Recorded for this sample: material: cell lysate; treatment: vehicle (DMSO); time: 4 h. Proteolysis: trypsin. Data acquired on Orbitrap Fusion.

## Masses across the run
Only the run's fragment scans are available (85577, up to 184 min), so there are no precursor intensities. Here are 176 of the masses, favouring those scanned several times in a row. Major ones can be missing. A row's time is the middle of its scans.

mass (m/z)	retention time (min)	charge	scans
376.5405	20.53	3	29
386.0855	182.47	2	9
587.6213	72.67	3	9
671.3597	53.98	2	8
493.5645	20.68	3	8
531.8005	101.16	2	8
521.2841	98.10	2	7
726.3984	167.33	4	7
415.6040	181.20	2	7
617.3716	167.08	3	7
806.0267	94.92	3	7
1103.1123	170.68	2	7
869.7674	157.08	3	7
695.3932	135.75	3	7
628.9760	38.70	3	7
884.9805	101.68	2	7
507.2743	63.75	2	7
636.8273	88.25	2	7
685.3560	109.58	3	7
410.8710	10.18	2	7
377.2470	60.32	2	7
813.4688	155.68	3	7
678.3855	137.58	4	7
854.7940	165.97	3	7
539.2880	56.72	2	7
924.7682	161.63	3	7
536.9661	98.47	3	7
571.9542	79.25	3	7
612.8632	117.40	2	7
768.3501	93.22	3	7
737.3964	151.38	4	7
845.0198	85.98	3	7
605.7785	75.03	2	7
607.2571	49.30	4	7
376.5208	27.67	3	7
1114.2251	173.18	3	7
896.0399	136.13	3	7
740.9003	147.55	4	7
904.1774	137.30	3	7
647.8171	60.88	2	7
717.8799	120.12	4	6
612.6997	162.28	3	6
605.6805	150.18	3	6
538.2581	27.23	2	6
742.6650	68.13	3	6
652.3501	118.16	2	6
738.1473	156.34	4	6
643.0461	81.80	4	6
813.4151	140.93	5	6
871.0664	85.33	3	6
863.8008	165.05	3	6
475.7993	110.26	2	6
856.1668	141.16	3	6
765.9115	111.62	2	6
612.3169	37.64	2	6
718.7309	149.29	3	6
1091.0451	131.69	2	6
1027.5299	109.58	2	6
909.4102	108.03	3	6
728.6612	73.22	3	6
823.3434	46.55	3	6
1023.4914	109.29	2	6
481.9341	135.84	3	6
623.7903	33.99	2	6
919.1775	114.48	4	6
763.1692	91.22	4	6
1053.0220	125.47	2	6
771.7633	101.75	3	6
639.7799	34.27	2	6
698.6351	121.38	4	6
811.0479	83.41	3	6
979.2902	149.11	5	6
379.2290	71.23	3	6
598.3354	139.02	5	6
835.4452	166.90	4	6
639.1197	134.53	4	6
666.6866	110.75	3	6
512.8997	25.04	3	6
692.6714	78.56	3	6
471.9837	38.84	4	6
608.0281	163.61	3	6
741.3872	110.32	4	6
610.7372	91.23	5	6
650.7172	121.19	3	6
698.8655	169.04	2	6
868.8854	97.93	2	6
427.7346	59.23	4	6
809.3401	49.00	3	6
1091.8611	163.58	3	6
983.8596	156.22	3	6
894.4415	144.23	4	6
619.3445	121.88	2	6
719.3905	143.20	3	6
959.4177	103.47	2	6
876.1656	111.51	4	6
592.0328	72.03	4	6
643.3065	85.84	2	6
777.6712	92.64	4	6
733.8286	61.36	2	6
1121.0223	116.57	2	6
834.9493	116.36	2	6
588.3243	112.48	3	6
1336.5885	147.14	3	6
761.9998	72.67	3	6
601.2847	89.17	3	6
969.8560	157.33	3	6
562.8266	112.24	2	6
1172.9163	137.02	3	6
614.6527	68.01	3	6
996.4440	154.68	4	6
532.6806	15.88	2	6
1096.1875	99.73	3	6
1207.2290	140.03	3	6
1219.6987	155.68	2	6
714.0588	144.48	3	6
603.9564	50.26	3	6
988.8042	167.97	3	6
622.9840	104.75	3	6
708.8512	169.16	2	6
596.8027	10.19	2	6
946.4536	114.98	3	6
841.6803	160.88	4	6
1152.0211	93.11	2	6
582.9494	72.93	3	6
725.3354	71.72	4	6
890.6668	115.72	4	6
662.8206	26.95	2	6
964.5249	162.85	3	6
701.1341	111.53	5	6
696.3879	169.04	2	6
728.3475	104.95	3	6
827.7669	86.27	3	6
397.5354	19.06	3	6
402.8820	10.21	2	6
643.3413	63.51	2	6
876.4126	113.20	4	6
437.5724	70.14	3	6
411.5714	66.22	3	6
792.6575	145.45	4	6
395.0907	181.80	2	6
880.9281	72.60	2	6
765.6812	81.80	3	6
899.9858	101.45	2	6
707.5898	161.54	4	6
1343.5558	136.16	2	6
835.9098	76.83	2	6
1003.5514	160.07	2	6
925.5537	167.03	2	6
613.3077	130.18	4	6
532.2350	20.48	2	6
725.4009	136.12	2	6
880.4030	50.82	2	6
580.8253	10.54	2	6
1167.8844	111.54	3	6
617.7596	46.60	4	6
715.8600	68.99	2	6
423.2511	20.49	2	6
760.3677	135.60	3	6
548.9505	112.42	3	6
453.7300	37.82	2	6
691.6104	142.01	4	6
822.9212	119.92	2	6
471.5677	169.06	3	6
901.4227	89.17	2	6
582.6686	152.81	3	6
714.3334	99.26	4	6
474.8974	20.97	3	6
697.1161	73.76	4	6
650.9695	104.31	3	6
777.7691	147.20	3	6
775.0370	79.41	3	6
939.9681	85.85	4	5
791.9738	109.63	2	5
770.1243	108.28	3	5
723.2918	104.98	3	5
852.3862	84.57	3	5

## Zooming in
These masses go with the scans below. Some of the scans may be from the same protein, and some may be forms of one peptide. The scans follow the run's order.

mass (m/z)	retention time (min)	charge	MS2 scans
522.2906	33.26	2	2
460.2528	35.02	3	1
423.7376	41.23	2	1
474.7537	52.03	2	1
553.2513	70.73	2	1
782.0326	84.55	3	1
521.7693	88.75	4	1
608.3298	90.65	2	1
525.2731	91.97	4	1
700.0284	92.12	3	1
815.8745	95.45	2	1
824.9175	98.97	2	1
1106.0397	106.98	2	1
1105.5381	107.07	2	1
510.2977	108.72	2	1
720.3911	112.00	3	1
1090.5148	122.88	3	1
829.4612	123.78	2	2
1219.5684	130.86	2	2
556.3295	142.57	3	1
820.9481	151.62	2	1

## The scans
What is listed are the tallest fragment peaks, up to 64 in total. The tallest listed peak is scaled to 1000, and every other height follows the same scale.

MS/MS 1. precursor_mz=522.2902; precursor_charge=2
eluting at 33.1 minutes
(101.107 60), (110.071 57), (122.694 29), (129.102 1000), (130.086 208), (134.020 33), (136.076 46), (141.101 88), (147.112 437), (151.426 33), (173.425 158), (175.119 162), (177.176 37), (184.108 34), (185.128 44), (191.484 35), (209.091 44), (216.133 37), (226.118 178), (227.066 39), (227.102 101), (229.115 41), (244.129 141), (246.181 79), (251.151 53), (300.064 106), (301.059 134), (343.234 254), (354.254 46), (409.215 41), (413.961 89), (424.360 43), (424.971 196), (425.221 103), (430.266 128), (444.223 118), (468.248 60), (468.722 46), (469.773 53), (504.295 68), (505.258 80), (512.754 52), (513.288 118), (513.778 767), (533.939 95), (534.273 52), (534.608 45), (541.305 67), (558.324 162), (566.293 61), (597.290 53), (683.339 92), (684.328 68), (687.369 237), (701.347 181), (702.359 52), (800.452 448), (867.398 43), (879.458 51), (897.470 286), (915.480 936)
Peaks accounted for:
147.11,y1 +K
246.18,y2 +V
343.23,y3 +P
430.27,y4 +S
558.32,y5 +Q
687.37,y6 +E
800.45,y7 +L
915.48,y8 +D
244.13,b2 +KD
701.35,b6
897.47,b8 +PV
129.10,y1-H2O
130.09,y1-NH3
541.31,y5-NH3
226.12,b2-H2O
227.10,b2-NH3
468.25,b4-H2O
597.29,b5-NH3
683.34,b6-H2O
684.33,b6-NH3
879.46,b8-H2O
101.11,a1
216.13,a2
513.29,p-H2O++
513.78,p-NH3++
Best candidate: KDLEQSPVK, probability 0.99
Source protein: YoaR-like putative peptidoglycan binding domain-containing protein (CLOSTASPAR_06179, C0DA76, [Clostridium] asparagiforme)

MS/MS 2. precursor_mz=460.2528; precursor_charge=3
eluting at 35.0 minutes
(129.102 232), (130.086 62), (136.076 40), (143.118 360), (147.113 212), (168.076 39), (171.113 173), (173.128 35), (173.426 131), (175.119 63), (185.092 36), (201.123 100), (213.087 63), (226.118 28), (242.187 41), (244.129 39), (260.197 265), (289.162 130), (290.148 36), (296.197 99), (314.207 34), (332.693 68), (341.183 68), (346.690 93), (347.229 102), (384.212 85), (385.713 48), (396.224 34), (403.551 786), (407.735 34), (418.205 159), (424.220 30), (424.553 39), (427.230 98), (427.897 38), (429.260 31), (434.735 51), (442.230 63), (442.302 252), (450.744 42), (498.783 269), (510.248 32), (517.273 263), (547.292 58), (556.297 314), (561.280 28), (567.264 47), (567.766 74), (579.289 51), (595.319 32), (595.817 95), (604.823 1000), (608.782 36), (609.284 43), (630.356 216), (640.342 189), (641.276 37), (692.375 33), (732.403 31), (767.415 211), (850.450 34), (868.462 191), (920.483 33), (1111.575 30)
Peaks accounted for:
175.12,y1 +R
289.16,y2 +N
418.21,y3 +E
517.27,y4 +V
630.36,y5 +L
767.42,y6 +H
384.21,y6++
868.46,y7 +T
434.74,y7++
498.78,y8++ +K
556.30,y9++ +D
604.82,y10++ +P
403.55,y10+++
640.34,y11++ +A
427.23,y11+++
171.11,b2 +VA
850.45,y7-H2O
547.29,y9-H2O++
595.82,y10-H2O++
143.12,a2
185.09,int PD-CO
213.09,int PD
244.13,int DK
341.18,int PDK
442.23,int PDKT
579.29,int PDKTH
692.38,int PDKTHL
Best candidate: VAPDKTHLVENR, probability 0.99
Source protein: DUF4317 domain-containing protein (WMQ36_18950, A0ABV1DAL0, Enterocloster hominis)

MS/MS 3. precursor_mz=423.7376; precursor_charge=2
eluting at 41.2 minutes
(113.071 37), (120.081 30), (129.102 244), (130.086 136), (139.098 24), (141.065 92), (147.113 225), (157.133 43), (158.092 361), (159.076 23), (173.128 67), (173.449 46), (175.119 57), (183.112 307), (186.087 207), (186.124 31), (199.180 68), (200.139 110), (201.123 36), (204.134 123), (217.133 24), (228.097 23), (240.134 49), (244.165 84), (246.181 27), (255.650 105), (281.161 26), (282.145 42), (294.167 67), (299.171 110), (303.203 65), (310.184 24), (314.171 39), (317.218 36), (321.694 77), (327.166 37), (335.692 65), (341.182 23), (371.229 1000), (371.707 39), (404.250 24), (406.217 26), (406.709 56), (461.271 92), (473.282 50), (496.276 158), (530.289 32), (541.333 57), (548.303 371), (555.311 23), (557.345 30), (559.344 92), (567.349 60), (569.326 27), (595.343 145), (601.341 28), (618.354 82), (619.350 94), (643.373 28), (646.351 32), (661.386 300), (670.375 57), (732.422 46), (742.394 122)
Peaks accounted for:
147.11,y1 +K
204.13,y2 +G
303.20,y3 +V
404.25,y4 +T
461.27,y5 +G
548.30,y6 +S
661.39,y7 +L
732.42,y8 +A
186.09,b2 +NA
299.17,b3 +L
129.10,y1-H2O
130.09,y1-NH3
186.12,y2-H2O
530.29,y6-H2O
643.37,y7-H2O
281.16,b3-H2O
282.15,b3-NH3
158.09,a2
Best candidate: NALSGTVGK, probability 0.99
Source protein: DUF4317 domain-containing protein (WMQ36_18950, A0ABV1DAL0, Enterocloster hominis)

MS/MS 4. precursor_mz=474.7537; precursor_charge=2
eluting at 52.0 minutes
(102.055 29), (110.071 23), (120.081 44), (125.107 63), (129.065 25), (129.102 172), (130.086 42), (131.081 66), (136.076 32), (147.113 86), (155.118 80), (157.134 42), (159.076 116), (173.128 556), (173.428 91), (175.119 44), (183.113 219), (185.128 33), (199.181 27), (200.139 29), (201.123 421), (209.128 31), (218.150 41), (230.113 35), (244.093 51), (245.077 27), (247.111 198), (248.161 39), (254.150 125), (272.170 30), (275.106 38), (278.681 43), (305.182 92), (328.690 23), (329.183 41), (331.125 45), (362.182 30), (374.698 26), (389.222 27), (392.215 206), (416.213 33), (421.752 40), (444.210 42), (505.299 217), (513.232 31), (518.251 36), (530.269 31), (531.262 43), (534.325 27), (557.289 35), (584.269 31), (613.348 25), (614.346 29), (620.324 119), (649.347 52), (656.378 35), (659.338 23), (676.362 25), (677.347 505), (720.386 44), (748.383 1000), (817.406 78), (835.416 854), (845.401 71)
Peaks accounted for:
147.11,y1 +K
218.15,y2 +A
305.18,y3 +S
392.22,y4 +S
505.30,y5 +I
620.32,y6 +D
677.35,y7 +G
748.38,y8 +A
374.70,y8++
835.42,y9 +S
201.12,b2 +LS
329.18,b4 +AG
444.21,b5 +D
557.29,b6 +I
129.10,y1-H2O
130.09,y1-NH3
200.14,y2-H2O
659.34,y7-H2O
817.41,y9-H2O
183.11,b2-H2O
254.15,b3-H2O
173.13,a2
416.21,a5
129.07,int AG
131.08,int SA-CO
159.08,int SA
244.09,int AGD
331.13,int SAGD
Best candidate: LSAGDISSAK, probability 0.99
Source protein: Oligogalacturonide transport system substrate-binding protein (ABID13_003925, A0ABV2G1W3, Enterocloster citroniae)

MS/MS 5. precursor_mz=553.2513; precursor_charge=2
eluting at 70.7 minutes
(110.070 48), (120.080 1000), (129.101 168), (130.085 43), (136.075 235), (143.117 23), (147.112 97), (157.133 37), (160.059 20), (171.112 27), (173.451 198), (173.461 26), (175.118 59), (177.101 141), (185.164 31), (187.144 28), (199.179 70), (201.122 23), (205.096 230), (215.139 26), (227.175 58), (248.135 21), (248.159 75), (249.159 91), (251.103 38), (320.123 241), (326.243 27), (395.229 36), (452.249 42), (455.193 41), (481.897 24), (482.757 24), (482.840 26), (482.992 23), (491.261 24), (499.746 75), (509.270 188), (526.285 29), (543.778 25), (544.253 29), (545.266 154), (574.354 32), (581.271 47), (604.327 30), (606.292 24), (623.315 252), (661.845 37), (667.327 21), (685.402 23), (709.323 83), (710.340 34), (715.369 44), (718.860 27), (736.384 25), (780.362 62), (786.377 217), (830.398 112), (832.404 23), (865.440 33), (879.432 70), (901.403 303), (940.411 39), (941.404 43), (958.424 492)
Peaks accounted for:
147.11,y1 +K
248.16,y2 +T
395.23,y3 +F
452.25,y4 +G
509.27,y5 +G
623.32,y6 +N
786.38,y7 +Y
901.40,y8 +D
958.42,y9 +G
205.10,b2 +FG
320.12,b3 +D
129.10,y1-H2O
130.09,y1-NH3
491.26,y5-H2O
606.29,y6-NH3
940.41,y9-H2O
941.40,y9-NH3
177.10,a2
120.08,F immonium
136.08,Y immonium
Best candidate: FGDYNGGFTK, probability 0.99
Source protein: Oligogalacturonide transport system substrate-binding protein (ABID13_003925, A0ABV2G1W3, Enterocloster citroniae)

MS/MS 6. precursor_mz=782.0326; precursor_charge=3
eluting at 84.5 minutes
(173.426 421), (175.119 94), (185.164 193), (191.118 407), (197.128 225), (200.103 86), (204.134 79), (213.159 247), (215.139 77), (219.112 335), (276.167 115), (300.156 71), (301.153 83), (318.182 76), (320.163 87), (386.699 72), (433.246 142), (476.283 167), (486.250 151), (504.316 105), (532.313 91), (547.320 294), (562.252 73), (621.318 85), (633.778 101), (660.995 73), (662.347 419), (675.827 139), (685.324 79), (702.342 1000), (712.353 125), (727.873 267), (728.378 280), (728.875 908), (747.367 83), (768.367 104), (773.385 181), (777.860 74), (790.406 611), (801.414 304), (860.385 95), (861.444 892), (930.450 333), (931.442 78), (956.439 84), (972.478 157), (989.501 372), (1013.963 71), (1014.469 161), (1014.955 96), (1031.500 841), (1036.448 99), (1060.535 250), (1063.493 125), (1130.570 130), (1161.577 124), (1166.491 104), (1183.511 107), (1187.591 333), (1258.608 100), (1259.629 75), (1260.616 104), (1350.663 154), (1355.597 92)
Peaks accounted for:
175.12,y1 +R
276.17,y2 +T
476.28,y4 +SI
547.32,y5 +A
662.35,y6 +D
790.41,y7 +Q
861.44,y8 +A
989.50,y9 +Q
1060.54,y10 +A
1161.58,y11 +T
747.37,y14++ +QGF
956.44,y17++ +EKC[+58.0055]
1013.96,y18++ +D
1063.49,y19++ +V
219.11,b2 +AF
318.18,b3 +V
562.25,b5 +DE
1036.45,b9
1183.51,b10 +F
1355.60,b12 +TA
773.39,y7-NH3
386.70,y7-H2O++
972.48,y9-NH3
486.25,y9-H2O++
1166.49,b10-NH3
633.78,b11-H2O++
191.12,a2
197.13,int IT-H2O
200.10,int AQ
215.14,int IT
301.15,int TAQ
320.16,int FTA
1014.47,y18++ 13C
Best candidate: AFVDEKC[+58.0055]QGFTAQAQDASITR, probability 0.90
Source protein: YoaR-like putative peptidoglycan binding domain-containing protein (CLOSTASPAR_06179, C0DA76, [Clostridium] asparagiforme)

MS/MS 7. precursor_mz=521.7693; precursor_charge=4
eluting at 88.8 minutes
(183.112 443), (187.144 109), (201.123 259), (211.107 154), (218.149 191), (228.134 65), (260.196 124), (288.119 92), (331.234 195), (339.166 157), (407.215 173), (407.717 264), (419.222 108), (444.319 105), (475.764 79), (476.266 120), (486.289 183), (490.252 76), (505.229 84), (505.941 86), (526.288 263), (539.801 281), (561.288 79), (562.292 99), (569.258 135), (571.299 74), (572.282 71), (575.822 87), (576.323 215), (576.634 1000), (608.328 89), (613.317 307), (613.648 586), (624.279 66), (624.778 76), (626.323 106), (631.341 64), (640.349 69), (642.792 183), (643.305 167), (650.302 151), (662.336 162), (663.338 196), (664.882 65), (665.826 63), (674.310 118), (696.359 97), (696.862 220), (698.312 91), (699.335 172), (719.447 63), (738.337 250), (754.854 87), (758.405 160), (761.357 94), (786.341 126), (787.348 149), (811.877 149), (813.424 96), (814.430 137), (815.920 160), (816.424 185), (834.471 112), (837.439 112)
Peaks accounted for:
218.15,y2 +AK
331.23,y3 +I
444.32,y4 +I
719.45,y6 +QF
834.47,y7 +D
539.80,y9++ +PF
608.33,y10++ +H
758.41,y13++ +GSR
505.94,y13+++
815.92,y14++ +D
576.63,y15+++ +P
569.26,b5
211.11,b2-H2O
339.17,b3-H2O
674.31,b12-H2O++
738.34,b13-H2O++
811.88,b14-H2O++
201.12,a2
650.30,int PDGSRH
816.42,y14++ 13C
Best candidate: EVQPDGSRHPFDQFIIAK, probability 0.99
Source protein: a variant or close relative of Gluconate 5-dehydrogenase (ABID13_000620, A0ABV2FSK1, Enterocloster citroniae)

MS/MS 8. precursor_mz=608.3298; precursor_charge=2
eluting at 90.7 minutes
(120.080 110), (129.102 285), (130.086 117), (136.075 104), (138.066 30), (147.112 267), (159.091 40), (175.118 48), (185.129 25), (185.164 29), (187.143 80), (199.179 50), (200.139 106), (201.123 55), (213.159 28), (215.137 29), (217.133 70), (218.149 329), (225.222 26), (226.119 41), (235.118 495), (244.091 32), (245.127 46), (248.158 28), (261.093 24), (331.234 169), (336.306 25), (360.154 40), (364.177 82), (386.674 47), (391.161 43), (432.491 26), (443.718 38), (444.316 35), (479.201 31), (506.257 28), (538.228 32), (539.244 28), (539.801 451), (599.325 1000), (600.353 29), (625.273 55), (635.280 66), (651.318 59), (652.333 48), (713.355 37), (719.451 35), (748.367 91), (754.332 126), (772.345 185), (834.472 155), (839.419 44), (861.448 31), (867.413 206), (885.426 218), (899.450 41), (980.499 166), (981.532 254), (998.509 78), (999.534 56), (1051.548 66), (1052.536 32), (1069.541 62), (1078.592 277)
Against scan 7, this peptide measures about 868.40 Da lighter. The peaks in common include that scan's y2, y3, y4, y6, y7 and y9++.
Peaks accounted for:
147.11,y1 +K
218.15,y2 +A
331.23,y3 +I
444.32,y4 +I
719.45,y6 +QF
834.47,y7 +D
981.53,y8 +F
1078.59,y9 +P
539.80,y9++
235.12,b2 +HP
625.27,b5 +FDQ
772.35,b6 +F
386.67,b6++
885.43,b7 +I
998.51,b8 +I
1069.54,b9 +A
129.10,y1-H2O
130.09,y1-NH3
200.14,y2-H2O
201.12,y2-NH3
364.18,b3-H2O
479.20,b4-H2O
754.33,b6-H2O
867.41,b7-H2O
980.50,b8-H2O
1051.55,b9-H2O
599.33,p-H2O++
185.13,int IA
217.13,int PF-CO
244.09,int DQ
245.13,int PF
360.15,int PFD
391.16,int FDQ
538.23,int FDQF
635.28,int PFDQF
748.37,int PFDQFI
120.08,F immonium
Best candidate: HPFDQFIIAK, probability 0.99
Source protein: Gluconate 5-dehydrogenase (ABID13_000620, A0ABV2FSK1, Enterocloster citroniae)

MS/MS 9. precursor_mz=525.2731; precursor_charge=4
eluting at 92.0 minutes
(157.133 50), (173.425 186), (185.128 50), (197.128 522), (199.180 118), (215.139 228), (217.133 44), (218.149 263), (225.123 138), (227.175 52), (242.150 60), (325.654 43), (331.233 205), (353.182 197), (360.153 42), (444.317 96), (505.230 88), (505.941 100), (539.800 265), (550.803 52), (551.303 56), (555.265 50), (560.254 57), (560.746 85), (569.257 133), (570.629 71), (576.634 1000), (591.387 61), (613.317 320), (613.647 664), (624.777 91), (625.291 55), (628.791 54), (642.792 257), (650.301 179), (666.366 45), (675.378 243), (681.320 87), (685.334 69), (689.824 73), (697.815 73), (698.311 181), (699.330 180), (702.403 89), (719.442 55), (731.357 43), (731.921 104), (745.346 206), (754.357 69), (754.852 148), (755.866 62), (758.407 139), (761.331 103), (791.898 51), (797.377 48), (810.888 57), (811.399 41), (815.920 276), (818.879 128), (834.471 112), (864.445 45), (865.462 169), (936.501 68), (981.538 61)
Relative to scan 8, this peptide measures about 882.42 Da heavier. Shared peaks include that scan's y2, y3, y4, y6, y7, y8 and y9++.
Peaks accounted for:
218.15,y2 +AK
331.23,y3 +I
444.32,y4 +I
591.39,y5 +F
719.44,y6 +Q
834.47,y7 +D
981.54,y8 +F
539.80,y9++ +P
758.41,y13++
505.94,y13+++
815.92,y14++ +D
864.45,y15++ +P
576.63,y15+++
225.12,b2-H2O
353.18,b3-H2O
681.32,b12-H2O++
745.35,b13-H2O++
818.88,b14-H2O++
215.14,a2
157.13,int IA-CO
185.13,int IA
199.18,int II-CO
227.18,int II
242.15,int IQ
360.15,int PFD
650.30,int PDGSRH
Best candidate: EIQPDGSRHPFDQFIIAK, probability 0.99
Source protein: Gluconate 5-dehydrogenase (ABID13_000620, A0ABV2FSK1, Enterocloster citroniae)

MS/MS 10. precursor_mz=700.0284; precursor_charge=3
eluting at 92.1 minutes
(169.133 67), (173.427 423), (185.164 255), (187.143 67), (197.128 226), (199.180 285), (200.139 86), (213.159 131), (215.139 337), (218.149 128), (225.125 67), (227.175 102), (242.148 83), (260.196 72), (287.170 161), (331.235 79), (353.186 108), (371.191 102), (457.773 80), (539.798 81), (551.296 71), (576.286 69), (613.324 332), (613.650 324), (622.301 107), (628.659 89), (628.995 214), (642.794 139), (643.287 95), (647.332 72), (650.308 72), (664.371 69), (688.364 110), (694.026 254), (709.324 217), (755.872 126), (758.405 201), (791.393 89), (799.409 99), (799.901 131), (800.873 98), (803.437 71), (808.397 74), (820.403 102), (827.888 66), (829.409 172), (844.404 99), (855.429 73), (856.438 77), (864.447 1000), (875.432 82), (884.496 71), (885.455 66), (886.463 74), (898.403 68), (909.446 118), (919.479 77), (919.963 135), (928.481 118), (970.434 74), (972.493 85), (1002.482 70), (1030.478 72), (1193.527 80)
Same neutral mass as scan 9, in a different charge state and at about the same time. Shared peaks include scan 9's y2, y3, y9++, y13++ and y15++.
Peaks accounted for:
218.15,y2 +AK
331.24,y3 +I
539.80,y9++
758.41,y13++
864.45,y15++ +PD
928.48,y16++ +Q
371.19,b3 +EIQ
827.89,b14++
200.14,y2-H2O
855.43,y15-H2O++
919.48,y16-H2O++
919.96,y16-NH3++
225.13,b2-H2O
353.19,b3-H2O
709.32,b7-H2O
1002.48,b9-H2O
875.43,b15-H2O++
215.14,a2
694.03,p-H2O+++
Best candidate: EIQPDGSRHPFDQFIIAK, probability 0.90
Source protein: Gluconate 5-dehydrogenase (ABID13_000620, A0ABV2FSK1, Enterocloster citroniae)

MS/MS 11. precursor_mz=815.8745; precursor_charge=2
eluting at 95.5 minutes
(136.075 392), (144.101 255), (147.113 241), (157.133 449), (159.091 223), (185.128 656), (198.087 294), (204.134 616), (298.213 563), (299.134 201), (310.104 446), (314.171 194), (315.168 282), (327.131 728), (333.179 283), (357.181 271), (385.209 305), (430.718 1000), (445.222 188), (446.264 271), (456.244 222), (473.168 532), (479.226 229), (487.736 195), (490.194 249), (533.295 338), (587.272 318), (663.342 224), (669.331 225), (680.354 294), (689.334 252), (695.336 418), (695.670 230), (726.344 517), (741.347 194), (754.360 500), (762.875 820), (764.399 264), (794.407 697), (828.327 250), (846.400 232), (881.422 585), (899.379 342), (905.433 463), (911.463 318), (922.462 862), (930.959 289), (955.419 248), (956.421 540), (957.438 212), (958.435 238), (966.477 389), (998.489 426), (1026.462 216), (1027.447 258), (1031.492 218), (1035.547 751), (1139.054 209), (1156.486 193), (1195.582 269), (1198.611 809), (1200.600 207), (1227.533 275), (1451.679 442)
Peaks accounted for:
147.11,y1 +K
204.13,y2 +G
333.18,y3 +E
446.26,y4 +L
533.30,y5 +S
680.35,y6 +F
794.41,y7 +N
922.46,y8 +Q
1035.55,y9 +L
1198.61,y10 +Y
315.17,y3-H2O
663.34,y6-NH3
905.43,y8-NH3
136.08,Y immonium
Best candidate: (ac)-M(ox)NEYLQNFSLEGK, probability 0.99
Source protein: Gluconate 5-dehydrogenase (ABID13_000620, A0ABV2FSK1, Enterocloster citroniae)

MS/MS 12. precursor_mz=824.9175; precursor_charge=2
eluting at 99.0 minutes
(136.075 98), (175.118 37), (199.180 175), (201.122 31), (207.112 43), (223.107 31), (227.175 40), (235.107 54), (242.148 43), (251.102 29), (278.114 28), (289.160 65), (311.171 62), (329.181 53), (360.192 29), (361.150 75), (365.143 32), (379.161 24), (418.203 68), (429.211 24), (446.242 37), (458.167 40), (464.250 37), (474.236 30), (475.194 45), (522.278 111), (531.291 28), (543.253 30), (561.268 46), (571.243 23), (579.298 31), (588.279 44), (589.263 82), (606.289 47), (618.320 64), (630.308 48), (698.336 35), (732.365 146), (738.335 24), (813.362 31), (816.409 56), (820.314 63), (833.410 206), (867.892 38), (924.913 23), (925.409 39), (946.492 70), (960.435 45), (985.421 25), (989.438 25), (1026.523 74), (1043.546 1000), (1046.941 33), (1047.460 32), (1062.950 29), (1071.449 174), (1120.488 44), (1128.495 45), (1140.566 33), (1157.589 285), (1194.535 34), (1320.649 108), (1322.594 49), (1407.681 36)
Peaks accounted for:
175.12,y1 +R
289.16,y2 +N
418.20,y3 +E
531.29,y4 +I
618.32,y5 +S
732.37,y6 +N
833.41,y7 +T
946.49,y8 +L
1043.55,y9 +P
522.28,y9++
1157.59,y10 +N
579.30,y10++
1320.65,y11 +Y
1407.68,y12 +S
242.15,b3 +AGL
329.18,b4 +S
606.29,b6 +YN
1026.52,y9-NH3
1140.57,y10-NH3
311.17,b4-H2O
474.24,b5-H2O
588.28,b6-H2O
589.26,b6-NH3
201.12,int LS
223.11,int SY-CO
251.10,int SY
278.11,int YN
365.14,int SYN
136.08,Y immonium
Best candidate: AGLSYNPLTNSIENR, probability 0.99
Source protein: DUF4317 domain-containing protein (WMQ36_18950, A0ABV1DAL0, Enterocloster hominis)

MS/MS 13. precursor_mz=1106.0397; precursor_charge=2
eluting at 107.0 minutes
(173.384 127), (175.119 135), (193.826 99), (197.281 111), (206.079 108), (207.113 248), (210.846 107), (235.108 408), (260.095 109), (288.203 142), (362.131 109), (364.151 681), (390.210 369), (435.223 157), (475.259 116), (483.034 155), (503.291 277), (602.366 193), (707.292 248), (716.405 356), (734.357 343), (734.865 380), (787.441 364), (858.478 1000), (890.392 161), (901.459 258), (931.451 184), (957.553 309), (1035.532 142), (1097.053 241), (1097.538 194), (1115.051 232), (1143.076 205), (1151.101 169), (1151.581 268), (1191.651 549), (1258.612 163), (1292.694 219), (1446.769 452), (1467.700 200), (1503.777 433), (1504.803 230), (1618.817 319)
Peaks accounted for:
175.12,y1 +R
390.21,y3 +NT
503.29,y4 +I
602.37,y5 +V
716.41,y6 +N
787.44,y7 +A
858.48,y8 +A
957.55,y9 +V
1191.65,y11 +SF
1292.69,y12 +T
1446.77,y14 +PG
1503.78,y15 +G
1618.82,y16 +D
235.11,b2 +YA
364.15,b3 +E
707.29,b6 +VED
207.11,a2
435.22,int TSFV
Best candidate: YAEVEDGPGTSFVAANVINTR as its M+1 isotope, probability 0.99
Source protein: DUF4317 domain-containing protein (WMQ36_18950, A0ABV1DAL0, Enterocloster hominis)

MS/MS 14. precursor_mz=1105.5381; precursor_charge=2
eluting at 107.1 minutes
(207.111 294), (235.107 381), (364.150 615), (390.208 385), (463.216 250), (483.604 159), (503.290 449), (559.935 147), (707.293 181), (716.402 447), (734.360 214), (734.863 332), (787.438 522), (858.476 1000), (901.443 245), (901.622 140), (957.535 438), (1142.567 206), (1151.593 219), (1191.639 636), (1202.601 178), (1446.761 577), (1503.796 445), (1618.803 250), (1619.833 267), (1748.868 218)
Peaks accounted for:
390.21,y3 +NTR
503.29,y4 +I
716.40,y6 +NV
787.44,y7 +A
858.48,y8 +A
957.54,y9 +V
1191.64,y11 +SF
1446.76,y14 +PGT
1503.80,y15 +G
1618.80,y16 +D
235.11,b2 +YA
364.15,b3 +E
463.22,b4 +V
707.29,b6 +ED
207.11,a2
Best candidate: YAEVEDGPGTSFVAANVINTR, probability 0.99
Source protein: DUF4317 domain-containing protein (WMQ36_18950, A0ABV1DAL0, Enterocloster hominis)

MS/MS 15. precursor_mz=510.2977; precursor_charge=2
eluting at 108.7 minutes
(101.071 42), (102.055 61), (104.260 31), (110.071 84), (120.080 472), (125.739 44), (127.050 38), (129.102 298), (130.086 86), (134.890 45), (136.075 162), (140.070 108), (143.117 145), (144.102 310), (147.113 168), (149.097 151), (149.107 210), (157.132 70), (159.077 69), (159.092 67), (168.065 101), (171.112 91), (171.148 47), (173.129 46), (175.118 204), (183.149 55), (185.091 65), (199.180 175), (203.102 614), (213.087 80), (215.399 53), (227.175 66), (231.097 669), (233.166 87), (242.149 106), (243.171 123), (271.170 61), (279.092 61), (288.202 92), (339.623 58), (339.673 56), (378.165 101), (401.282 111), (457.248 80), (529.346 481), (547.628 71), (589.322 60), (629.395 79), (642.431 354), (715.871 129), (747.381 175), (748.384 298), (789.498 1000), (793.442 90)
Peaks accounted for:
175.12,y1 +R
288.20,y2 +L
401.28,y3 +I
529.35,y4 +Q
642.43,y5 +L
789.50,y6 +F
231.10,b2 +TE
378.17,b3 +F
213.09,b2-H2O
203.10,a2
199.18,int IL-CO
227.18,int IL
242.15,int LQ
101.07,Q immonium
102.06,E immonium
120.08,F immonium
Best candidate: TEFLQILR, probability 0.99
Source protein: DUF1700 domain-containing protein (CLOSTASPAR_01350, C0CWI4, [Clostridium] asparagiforme)

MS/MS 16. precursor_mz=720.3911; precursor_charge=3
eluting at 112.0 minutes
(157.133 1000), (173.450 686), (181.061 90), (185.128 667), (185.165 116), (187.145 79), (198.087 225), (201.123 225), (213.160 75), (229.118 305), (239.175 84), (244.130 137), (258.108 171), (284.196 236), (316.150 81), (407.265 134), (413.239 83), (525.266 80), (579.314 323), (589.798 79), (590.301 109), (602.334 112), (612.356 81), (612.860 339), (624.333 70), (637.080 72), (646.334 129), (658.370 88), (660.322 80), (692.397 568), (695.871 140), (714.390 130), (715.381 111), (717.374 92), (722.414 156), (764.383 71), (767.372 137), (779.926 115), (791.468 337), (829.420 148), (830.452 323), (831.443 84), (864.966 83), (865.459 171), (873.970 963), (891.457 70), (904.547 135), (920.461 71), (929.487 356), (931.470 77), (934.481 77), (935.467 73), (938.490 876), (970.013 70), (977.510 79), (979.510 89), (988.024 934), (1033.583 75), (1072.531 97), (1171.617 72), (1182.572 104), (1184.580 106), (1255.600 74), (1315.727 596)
Peaks accounted for:
407.27,y3 +FIK
579.31,y5 +GD
692.40,y6 +I
791.47,y7 +V
904.55,y8 +L
1315.73,y12
658.37,y12++
722.41,y13++ +K
779.93,y14++ +D
830.45,y15++ +T
873.97,y16++ +S
938.49,y17++ +E
988.02,y18++ +V
185.13,b2 +AI
284.20,b3 +V
413.24,b4 +E
864.97,y16-H2O++
865.46,y16-NH3++
929.49,y17-H2O++
979.51,y18-NH3++
157.13,a2
714.39,p-H2O+++
185.17,int IV-CO
201.12,int VE-CO
213.16,int IV
229.12,int VE
244.13,int DK
258.11,int QE
316.15,int VES
525.27,int PGQEL
624.33,int PGQELV
Best candidate: AIVESTDKPGQELVIGDFIK, probability 0.99
Source protein: Oligogalacturonide transport system substrate-binding protein (ABID13_003925, A0ABV2G1W3, Enterocloster citroniae)

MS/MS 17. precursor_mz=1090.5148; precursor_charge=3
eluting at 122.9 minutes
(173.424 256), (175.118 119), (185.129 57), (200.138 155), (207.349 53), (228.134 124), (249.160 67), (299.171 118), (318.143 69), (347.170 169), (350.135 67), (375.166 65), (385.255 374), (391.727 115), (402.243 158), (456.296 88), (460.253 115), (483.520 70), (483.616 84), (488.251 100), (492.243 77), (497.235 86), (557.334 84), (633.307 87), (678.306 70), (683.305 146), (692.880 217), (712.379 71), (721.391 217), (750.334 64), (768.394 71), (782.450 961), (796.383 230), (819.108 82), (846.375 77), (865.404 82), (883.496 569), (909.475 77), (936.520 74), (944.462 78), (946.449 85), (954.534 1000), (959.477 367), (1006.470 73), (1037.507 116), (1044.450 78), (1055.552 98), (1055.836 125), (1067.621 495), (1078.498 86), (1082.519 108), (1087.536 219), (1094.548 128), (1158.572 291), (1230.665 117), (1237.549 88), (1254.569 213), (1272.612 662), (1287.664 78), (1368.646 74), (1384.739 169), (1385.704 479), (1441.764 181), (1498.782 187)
Peaks accounted for:
175.12,y1 +R
385.26,y3 +PL
456.30,y4 +A
557.33,y5 +T
782.45,y7 +PQ
391.73,y7++
883.50,y8 +T
954.53,y9 +A
1067.62,y10 +I
1230.67,y11 +Y
1384.74,y13 +PG
692.88,y13++
1441.76,y14 +G
721.39,y14++
944.46,y18++
228.13,b2 +NI
299.17,b3 +A
678.31,b6 +SEY
1254.57,b11
936.52,y9-H2O
712.38,y14-H2O++
497.24,b5-H2O
200.14,a2
185.13,int IA
318.14,int PGY
350.14,int EYG
375.17,int GPGY
Best candidate: NIASEYGEYNIQC[+58.0055]N[+0.9840]GIGPGYIATPQTAPLR, probability 0.90
Source protein: Gluconate 5-dehydrogenase (ABID13_000620, A0ABV2FSK1, Enterocloster citroniae)

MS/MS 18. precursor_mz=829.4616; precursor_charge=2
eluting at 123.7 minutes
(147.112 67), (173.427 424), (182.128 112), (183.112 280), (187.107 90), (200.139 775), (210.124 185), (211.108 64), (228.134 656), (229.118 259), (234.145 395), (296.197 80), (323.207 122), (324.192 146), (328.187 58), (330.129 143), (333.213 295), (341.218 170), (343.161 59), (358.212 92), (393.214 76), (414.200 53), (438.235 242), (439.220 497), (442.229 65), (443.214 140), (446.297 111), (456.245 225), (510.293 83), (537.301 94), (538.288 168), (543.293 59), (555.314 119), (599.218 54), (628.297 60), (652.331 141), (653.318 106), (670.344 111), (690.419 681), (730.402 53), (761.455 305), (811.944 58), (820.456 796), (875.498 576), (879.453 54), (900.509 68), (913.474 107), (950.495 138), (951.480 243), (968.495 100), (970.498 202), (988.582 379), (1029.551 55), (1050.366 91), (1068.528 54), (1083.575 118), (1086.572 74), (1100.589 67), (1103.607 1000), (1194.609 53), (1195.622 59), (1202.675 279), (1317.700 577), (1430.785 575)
Peaks accounted for:
147.11,y1 +K
234.15,y2 +S
333.21,y3 +V
446.30,y4 +I
690.42,y6 +PF
761.46,y7 +A
875.50,y8 +N
988.58,y9 +L
1103.61,y10 +D
1202.68,y11 +V
1317.70,y12 +D
1430.79,y13 +I
228.13,b2 +QV
341.22,b3 +I
456.25,b4 +D
555.31,b5 +V
670.34,b6 +D
968.50,b9 +LNA
1086.57,y10-NH3
210.12,b2-H2O
211.11,b2-NH3
323.21,b3-H2O
324.19,b3-NH3
438.24,b4-H2O
439.22,b4-NH3
537.30,b5-H2O
538.29,b5-NH3
652.33,b6-H2O
653.32,b6-NH3
879.45,b8-H2O
950.50,b9-H2O
951.48,b9-NH3
1194.61,b11-H2O
200.14,a2
820.46,p-H2O++
187.11,int VS
229.12,int ID
328.19,int VID
330.13,int DVD
343.16,int DLN
358.21,int PFI
414.20,int DLNA
442.23,int VDLN
443.21,int IDVD
1195.62,b11-H2O 13C
Best candidate: QVIDVDLNAPFIVSK, probability 0.99
Source protein: Gluconate 5-dehydrogenase (ABID13_000620, A0ABV2FSK1, Enterocloster citroniae)

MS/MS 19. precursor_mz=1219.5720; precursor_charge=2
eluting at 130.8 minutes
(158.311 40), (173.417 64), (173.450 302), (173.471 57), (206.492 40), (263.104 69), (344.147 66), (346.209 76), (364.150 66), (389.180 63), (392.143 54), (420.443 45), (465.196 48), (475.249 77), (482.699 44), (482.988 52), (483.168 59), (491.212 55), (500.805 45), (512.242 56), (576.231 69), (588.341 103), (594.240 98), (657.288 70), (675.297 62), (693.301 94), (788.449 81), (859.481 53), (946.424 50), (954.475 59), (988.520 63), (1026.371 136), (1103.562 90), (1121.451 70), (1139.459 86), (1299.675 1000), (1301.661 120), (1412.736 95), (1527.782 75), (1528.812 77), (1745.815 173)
Peaks accounted for:
346.21,y4
475.25,y5 +E
588.34,y6 +L
788.45,y8 +SL
859.48,y9 +A
988.52,y10 +E
1103.56,y11 +D
1299.68,y13 +PV
1412.74,y14 +I
1527.78,y15 +D
1745.82,y17 +GC[+58.0055]
465.20,b4
594.24,b5 +E
693.30,b6 +V
1026.37,b9 +GC[+58.0055]D
1139.46,b10 +I
576.23,b5-H2O
675.30,b6-H2O
1121.45,b10-H2O
364.15,int TFD
392.14,int FDE
491.21,int FDEV
Best candidate: TTFDEVGC[+58.0055]DIPVDEASLLEAGAK, probability 0.90
Source protein: Oligogalacturonide transport system substrate-binding protein (ABID13_003925, A0ABV2G1W3, Enterocloster citroniae)

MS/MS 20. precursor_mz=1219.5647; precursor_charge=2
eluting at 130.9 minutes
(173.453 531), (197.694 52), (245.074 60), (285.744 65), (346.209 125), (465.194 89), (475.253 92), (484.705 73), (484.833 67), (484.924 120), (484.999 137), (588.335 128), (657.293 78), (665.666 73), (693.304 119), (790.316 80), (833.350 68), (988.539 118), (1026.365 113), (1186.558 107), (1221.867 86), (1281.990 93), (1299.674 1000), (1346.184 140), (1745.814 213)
The same precursor as scan 19 and at about the same time. Shared peaks include scan 19's b6, b9, y4, y5, y6, y10, y13 and y17.
Peaks accounted for:
346.21,y4
475.25,y5 +E
588.34,y6 +L
988.54,y10
1299.67,y13 +PVD
1745.81,y17
465.19,b4
693.30,b6 +EV
1026.37,b9 +GC[+58.0055]D
245.07,int DE
Best candidate: TTFDEVGC[+58.0055]DIPVDEASLLEAGAK, probability 0.90
Source protein: Oligogalacturonide transport system substrate-binding protein (ABID13_003925, A0ABV2G1W3, Enterocloster citroniae)

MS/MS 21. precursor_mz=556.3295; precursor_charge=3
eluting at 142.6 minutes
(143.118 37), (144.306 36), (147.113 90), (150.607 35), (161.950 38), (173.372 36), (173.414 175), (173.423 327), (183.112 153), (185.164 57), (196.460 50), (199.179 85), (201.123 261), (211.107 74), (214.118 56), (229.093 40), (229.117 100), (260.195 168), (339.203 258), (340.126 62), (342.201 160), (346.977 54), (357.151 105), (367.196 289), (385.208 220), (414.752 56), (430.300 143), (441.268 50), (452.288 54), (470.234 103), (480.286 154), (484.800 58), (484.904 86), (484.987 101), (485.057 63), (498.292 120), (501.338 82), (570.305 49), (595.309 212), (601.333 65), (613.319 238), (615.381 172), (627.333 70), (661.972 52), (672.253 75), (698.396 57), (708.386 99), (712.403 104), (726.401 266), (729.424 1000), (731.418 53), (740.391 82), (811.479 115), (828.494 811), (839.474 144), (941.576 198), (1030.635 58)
Peaks accounted for:
147.11,y1 +K
260.20,y2 +I
430.30,y4 +GI
501.34,y5 +A
615.38,y6 +N
729.42,y7 +N
828.49,y8 +V
414.75,y8++
941.58,y9 +L
229.12,b2 +EV
385.21,b4 +GV
498.29,b5 +I
613.32,b6 +D
726.40,b7 +I
839.47,b8 +L
712.40,y7-NH3
211.11,b2-H2O
367.20,b4-H2O
480.29,b5-H2O
595.31,b6-H2O
708.39,b7-H2O
201.12,a2
214.12,int VN
229.09,int NN
342.20,int IDI
357.15,int NNAG
441.27,int VIDI
Best candidate: EVGVIDILVNNAGIIK, probability 0.99
Source protein: Gluconate 5-dehydrogenase (ABID13_000620, A0ABV2FSK1, Enterocloster citroniae)

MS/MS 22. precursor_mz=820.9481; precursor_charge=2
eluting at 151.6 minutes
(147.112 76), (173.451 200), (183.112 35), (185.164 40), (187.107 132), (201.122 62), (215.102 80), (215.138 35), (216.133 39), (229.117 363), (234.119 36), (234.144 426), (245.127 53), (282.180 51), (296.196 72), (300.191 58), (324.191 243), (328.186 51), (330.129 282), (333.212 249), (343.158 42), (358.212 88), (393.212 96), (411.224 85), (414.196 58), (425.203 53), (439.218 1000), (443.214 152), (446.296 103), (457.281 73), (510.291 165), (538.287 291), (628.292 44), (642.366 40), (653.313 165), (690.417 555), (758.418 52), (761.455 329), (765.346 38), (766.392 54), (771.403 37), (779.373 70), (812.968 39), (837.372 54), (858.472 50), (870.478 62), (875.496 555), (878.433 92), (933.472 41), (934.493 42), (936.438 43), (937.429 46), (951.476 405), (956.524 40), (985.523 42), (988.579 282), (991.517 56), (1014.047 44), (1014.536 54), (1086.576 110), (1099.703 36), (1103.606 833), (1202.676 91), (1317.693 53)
Relative to scan 18, this peptide measures about 17.03 Da lighter. Recurring here: that scan's y4, y6, y7, y8, y9, y10, y11 and y12. Shifted by that mass: scan 18's b3 to 324.19, b4 to 439.22, b5 to 538.29, b6 to 653.31, b9 to 951.48.
Peaks accounted for:
147.11,y1 +K
234.14,y2 +S
333.21,y3 +V
446.30,y4 +I
690.42,y6 +PF
761.46,y7 +A
875.50,y8 +N
988.58,y9 +L
1103.61,y10 +D
1202.68,y11 +V
1317.69,y12 +D
324.19,b3 +(pyro)-QVI
439.22,b4 +D
538.29,b5 +V
653.31,b6 +D
766.39,b7 +L
951.48,b9 +NA
216.13,y2-H2O
858.47,y8-NH3
1086.58,y10-NH3
933.47,b9-H2O
183.11,a2
296.20,a3
411.22,a4
510.29,a5
187.11,int VS
201.12,int ID-CO
215.10,int DV
229.12,int ID
245.13,int PF
282.18,int IVS-H2O
300.19,int IVS
328.19,int VID
330.13,int DVD
343.16,int DLN
358.21,int PFI
414.20,int DLNA
443.21,int IDVD
457.28,int PFIV
Best candidate: (pyro)-QVIDVDLNAPFIVSK, probability 0.99
Source protein: Gluconate 5-dehydrogenase (ABID13_000620, A0ABV2FSK1, Enterocloster citroniae)

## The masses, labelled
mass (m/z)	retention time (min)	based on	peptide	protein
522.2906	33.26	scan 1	KDLEQSPVK	YoaR-like putative peptidoglycan binding domain-containing protein (C0DA76)
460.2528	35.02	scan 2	VAPDKTHLVENR	DUF4317 domain-containing protein (A0ABV1DAL0)
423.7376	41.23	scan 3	NALSGTVGK	DUF4317 domain-containing protein (A0ABV1DAL0)
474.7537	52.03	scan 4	LSAGDISSAK	Oligogalacturonide transport system substrate-binding protein (A0ABV2G1W3)
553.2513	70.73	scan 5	FGDYNGGFTK	Oligogalacturonide transport system substrate-binding protein (A0ABV2G1W3)
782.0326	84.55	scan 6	AFVDEKC[+58.0055]QGFTAQAQDASITR	YoaR-like putative peptidoglycan binding domain-containing protein (C0DA76)
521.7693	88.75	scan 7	EVQPDGSRHPFDQFIIAK	a variant or close relative of Gluconate 5-dehydrogenase (A0ABV2FSK1)
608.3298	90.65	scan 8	HPFDQFIIAK	Gluconate 5-dehydrogenase (A0ABV2FSK1)
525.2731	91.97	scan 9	EIQPDGSRHPFDQFIIAK	Gluconate 5-dehydrogenase (A0ABV2FSK1)
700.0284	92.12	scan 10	EIQPDGSRHPFDQFIIAK	Gluconate 5-dehydrogenase (A0ABV2FSK1)
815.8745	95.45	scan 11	(ac)-M(ox)NEYLQNFSLEGK	Gluconate 5-dehydrogenase (A0ABV2FSK1)
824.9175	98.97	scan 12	AGLSYNPLTNSIENR	DUF4317 domain-containing protein (A0ABV1DAL0)
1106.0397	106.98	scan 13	YAEVEDGPGTSFVAANVINTR as its M+1 isotope	DUF4317 domain-containing protein (A0ABV1DAL0)
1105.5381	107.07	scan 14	YAEVEDGPGTSFVAANVINTR	DUF4317 domain-containing protein (A0ABV1DAL0)
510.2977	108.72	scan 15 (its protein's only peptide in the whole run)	TEFLQILR	DUF1700 domain-containing protein (C0CWI4) (rests on one peptide)
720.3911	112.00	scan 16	AIVESTDKPGQELVIGDFIK	Oligogalacturonide transport system substrate-binding protein (A0ABV2G1W3)
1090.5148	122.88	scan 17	NIASEYGEYNIQC[+58.0055]N[+0.9840]GIGPGYIATPQTAPLR	Gluconate 5-dehydrogenase (A0ABV2FSK1)
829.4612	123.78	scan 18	QVIDVDLNAPFIVSK	Gluconate 5-dehydrogenase (A0ABV2FSK1)
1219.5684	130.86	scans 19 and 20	TTFDEVGC[+58.0055]DIPVDEASLLEAGAK	Oligogalacturonide transport system substrate-binding protein (A0ABV2G1W3)
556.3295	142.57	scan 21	EVGVIDILVNNAGIIK	Gluconate 5-dehydrogenase (A0ABV2FSK1)
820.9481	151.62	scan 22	(pyro)-QVIDVDLNAPFIVSK	Gluconate 5-dehydrogenase (A0ABV2FSK1)

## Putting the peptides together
- Scans 1 and 6: 2 peptides of YoaR-like putative peptidoglycan binding domain-containing protein (CLOSTASPAR_06179, C0DA76, [Clostridium] asparagiforme). These scans cover residues 114-122 and 136-156 of its 186 residues.
- Scans 2, 3, 12, 13 and 14: 4 peptides of DUF4317 domain-containing protein (WMQ36_18950, A0ABV1DAL0, Enterocloster hominis). These scans cover residues 59-67, 163-177, 305-325 and 338-349 of its 384 residues.
- Scans 4, 5, 16, 19 and 20: 4 peptides of Oligogalacturonide transport system substrate-binding protein (ABID13_003925, A0ABV2G1W3, Enterocloster citroniae). These scans cover residues 171-193, 297-326 and 425-434 of its 449 residues.
- Scans 7, 8, 9, 10, 11, 17, 18, 21 and 22: 7 peptides of Gluconate 5-dehydrogenase (ABID13_000620, A0ABV2FSK1, Enterocloster citroniae) or of its close relatives.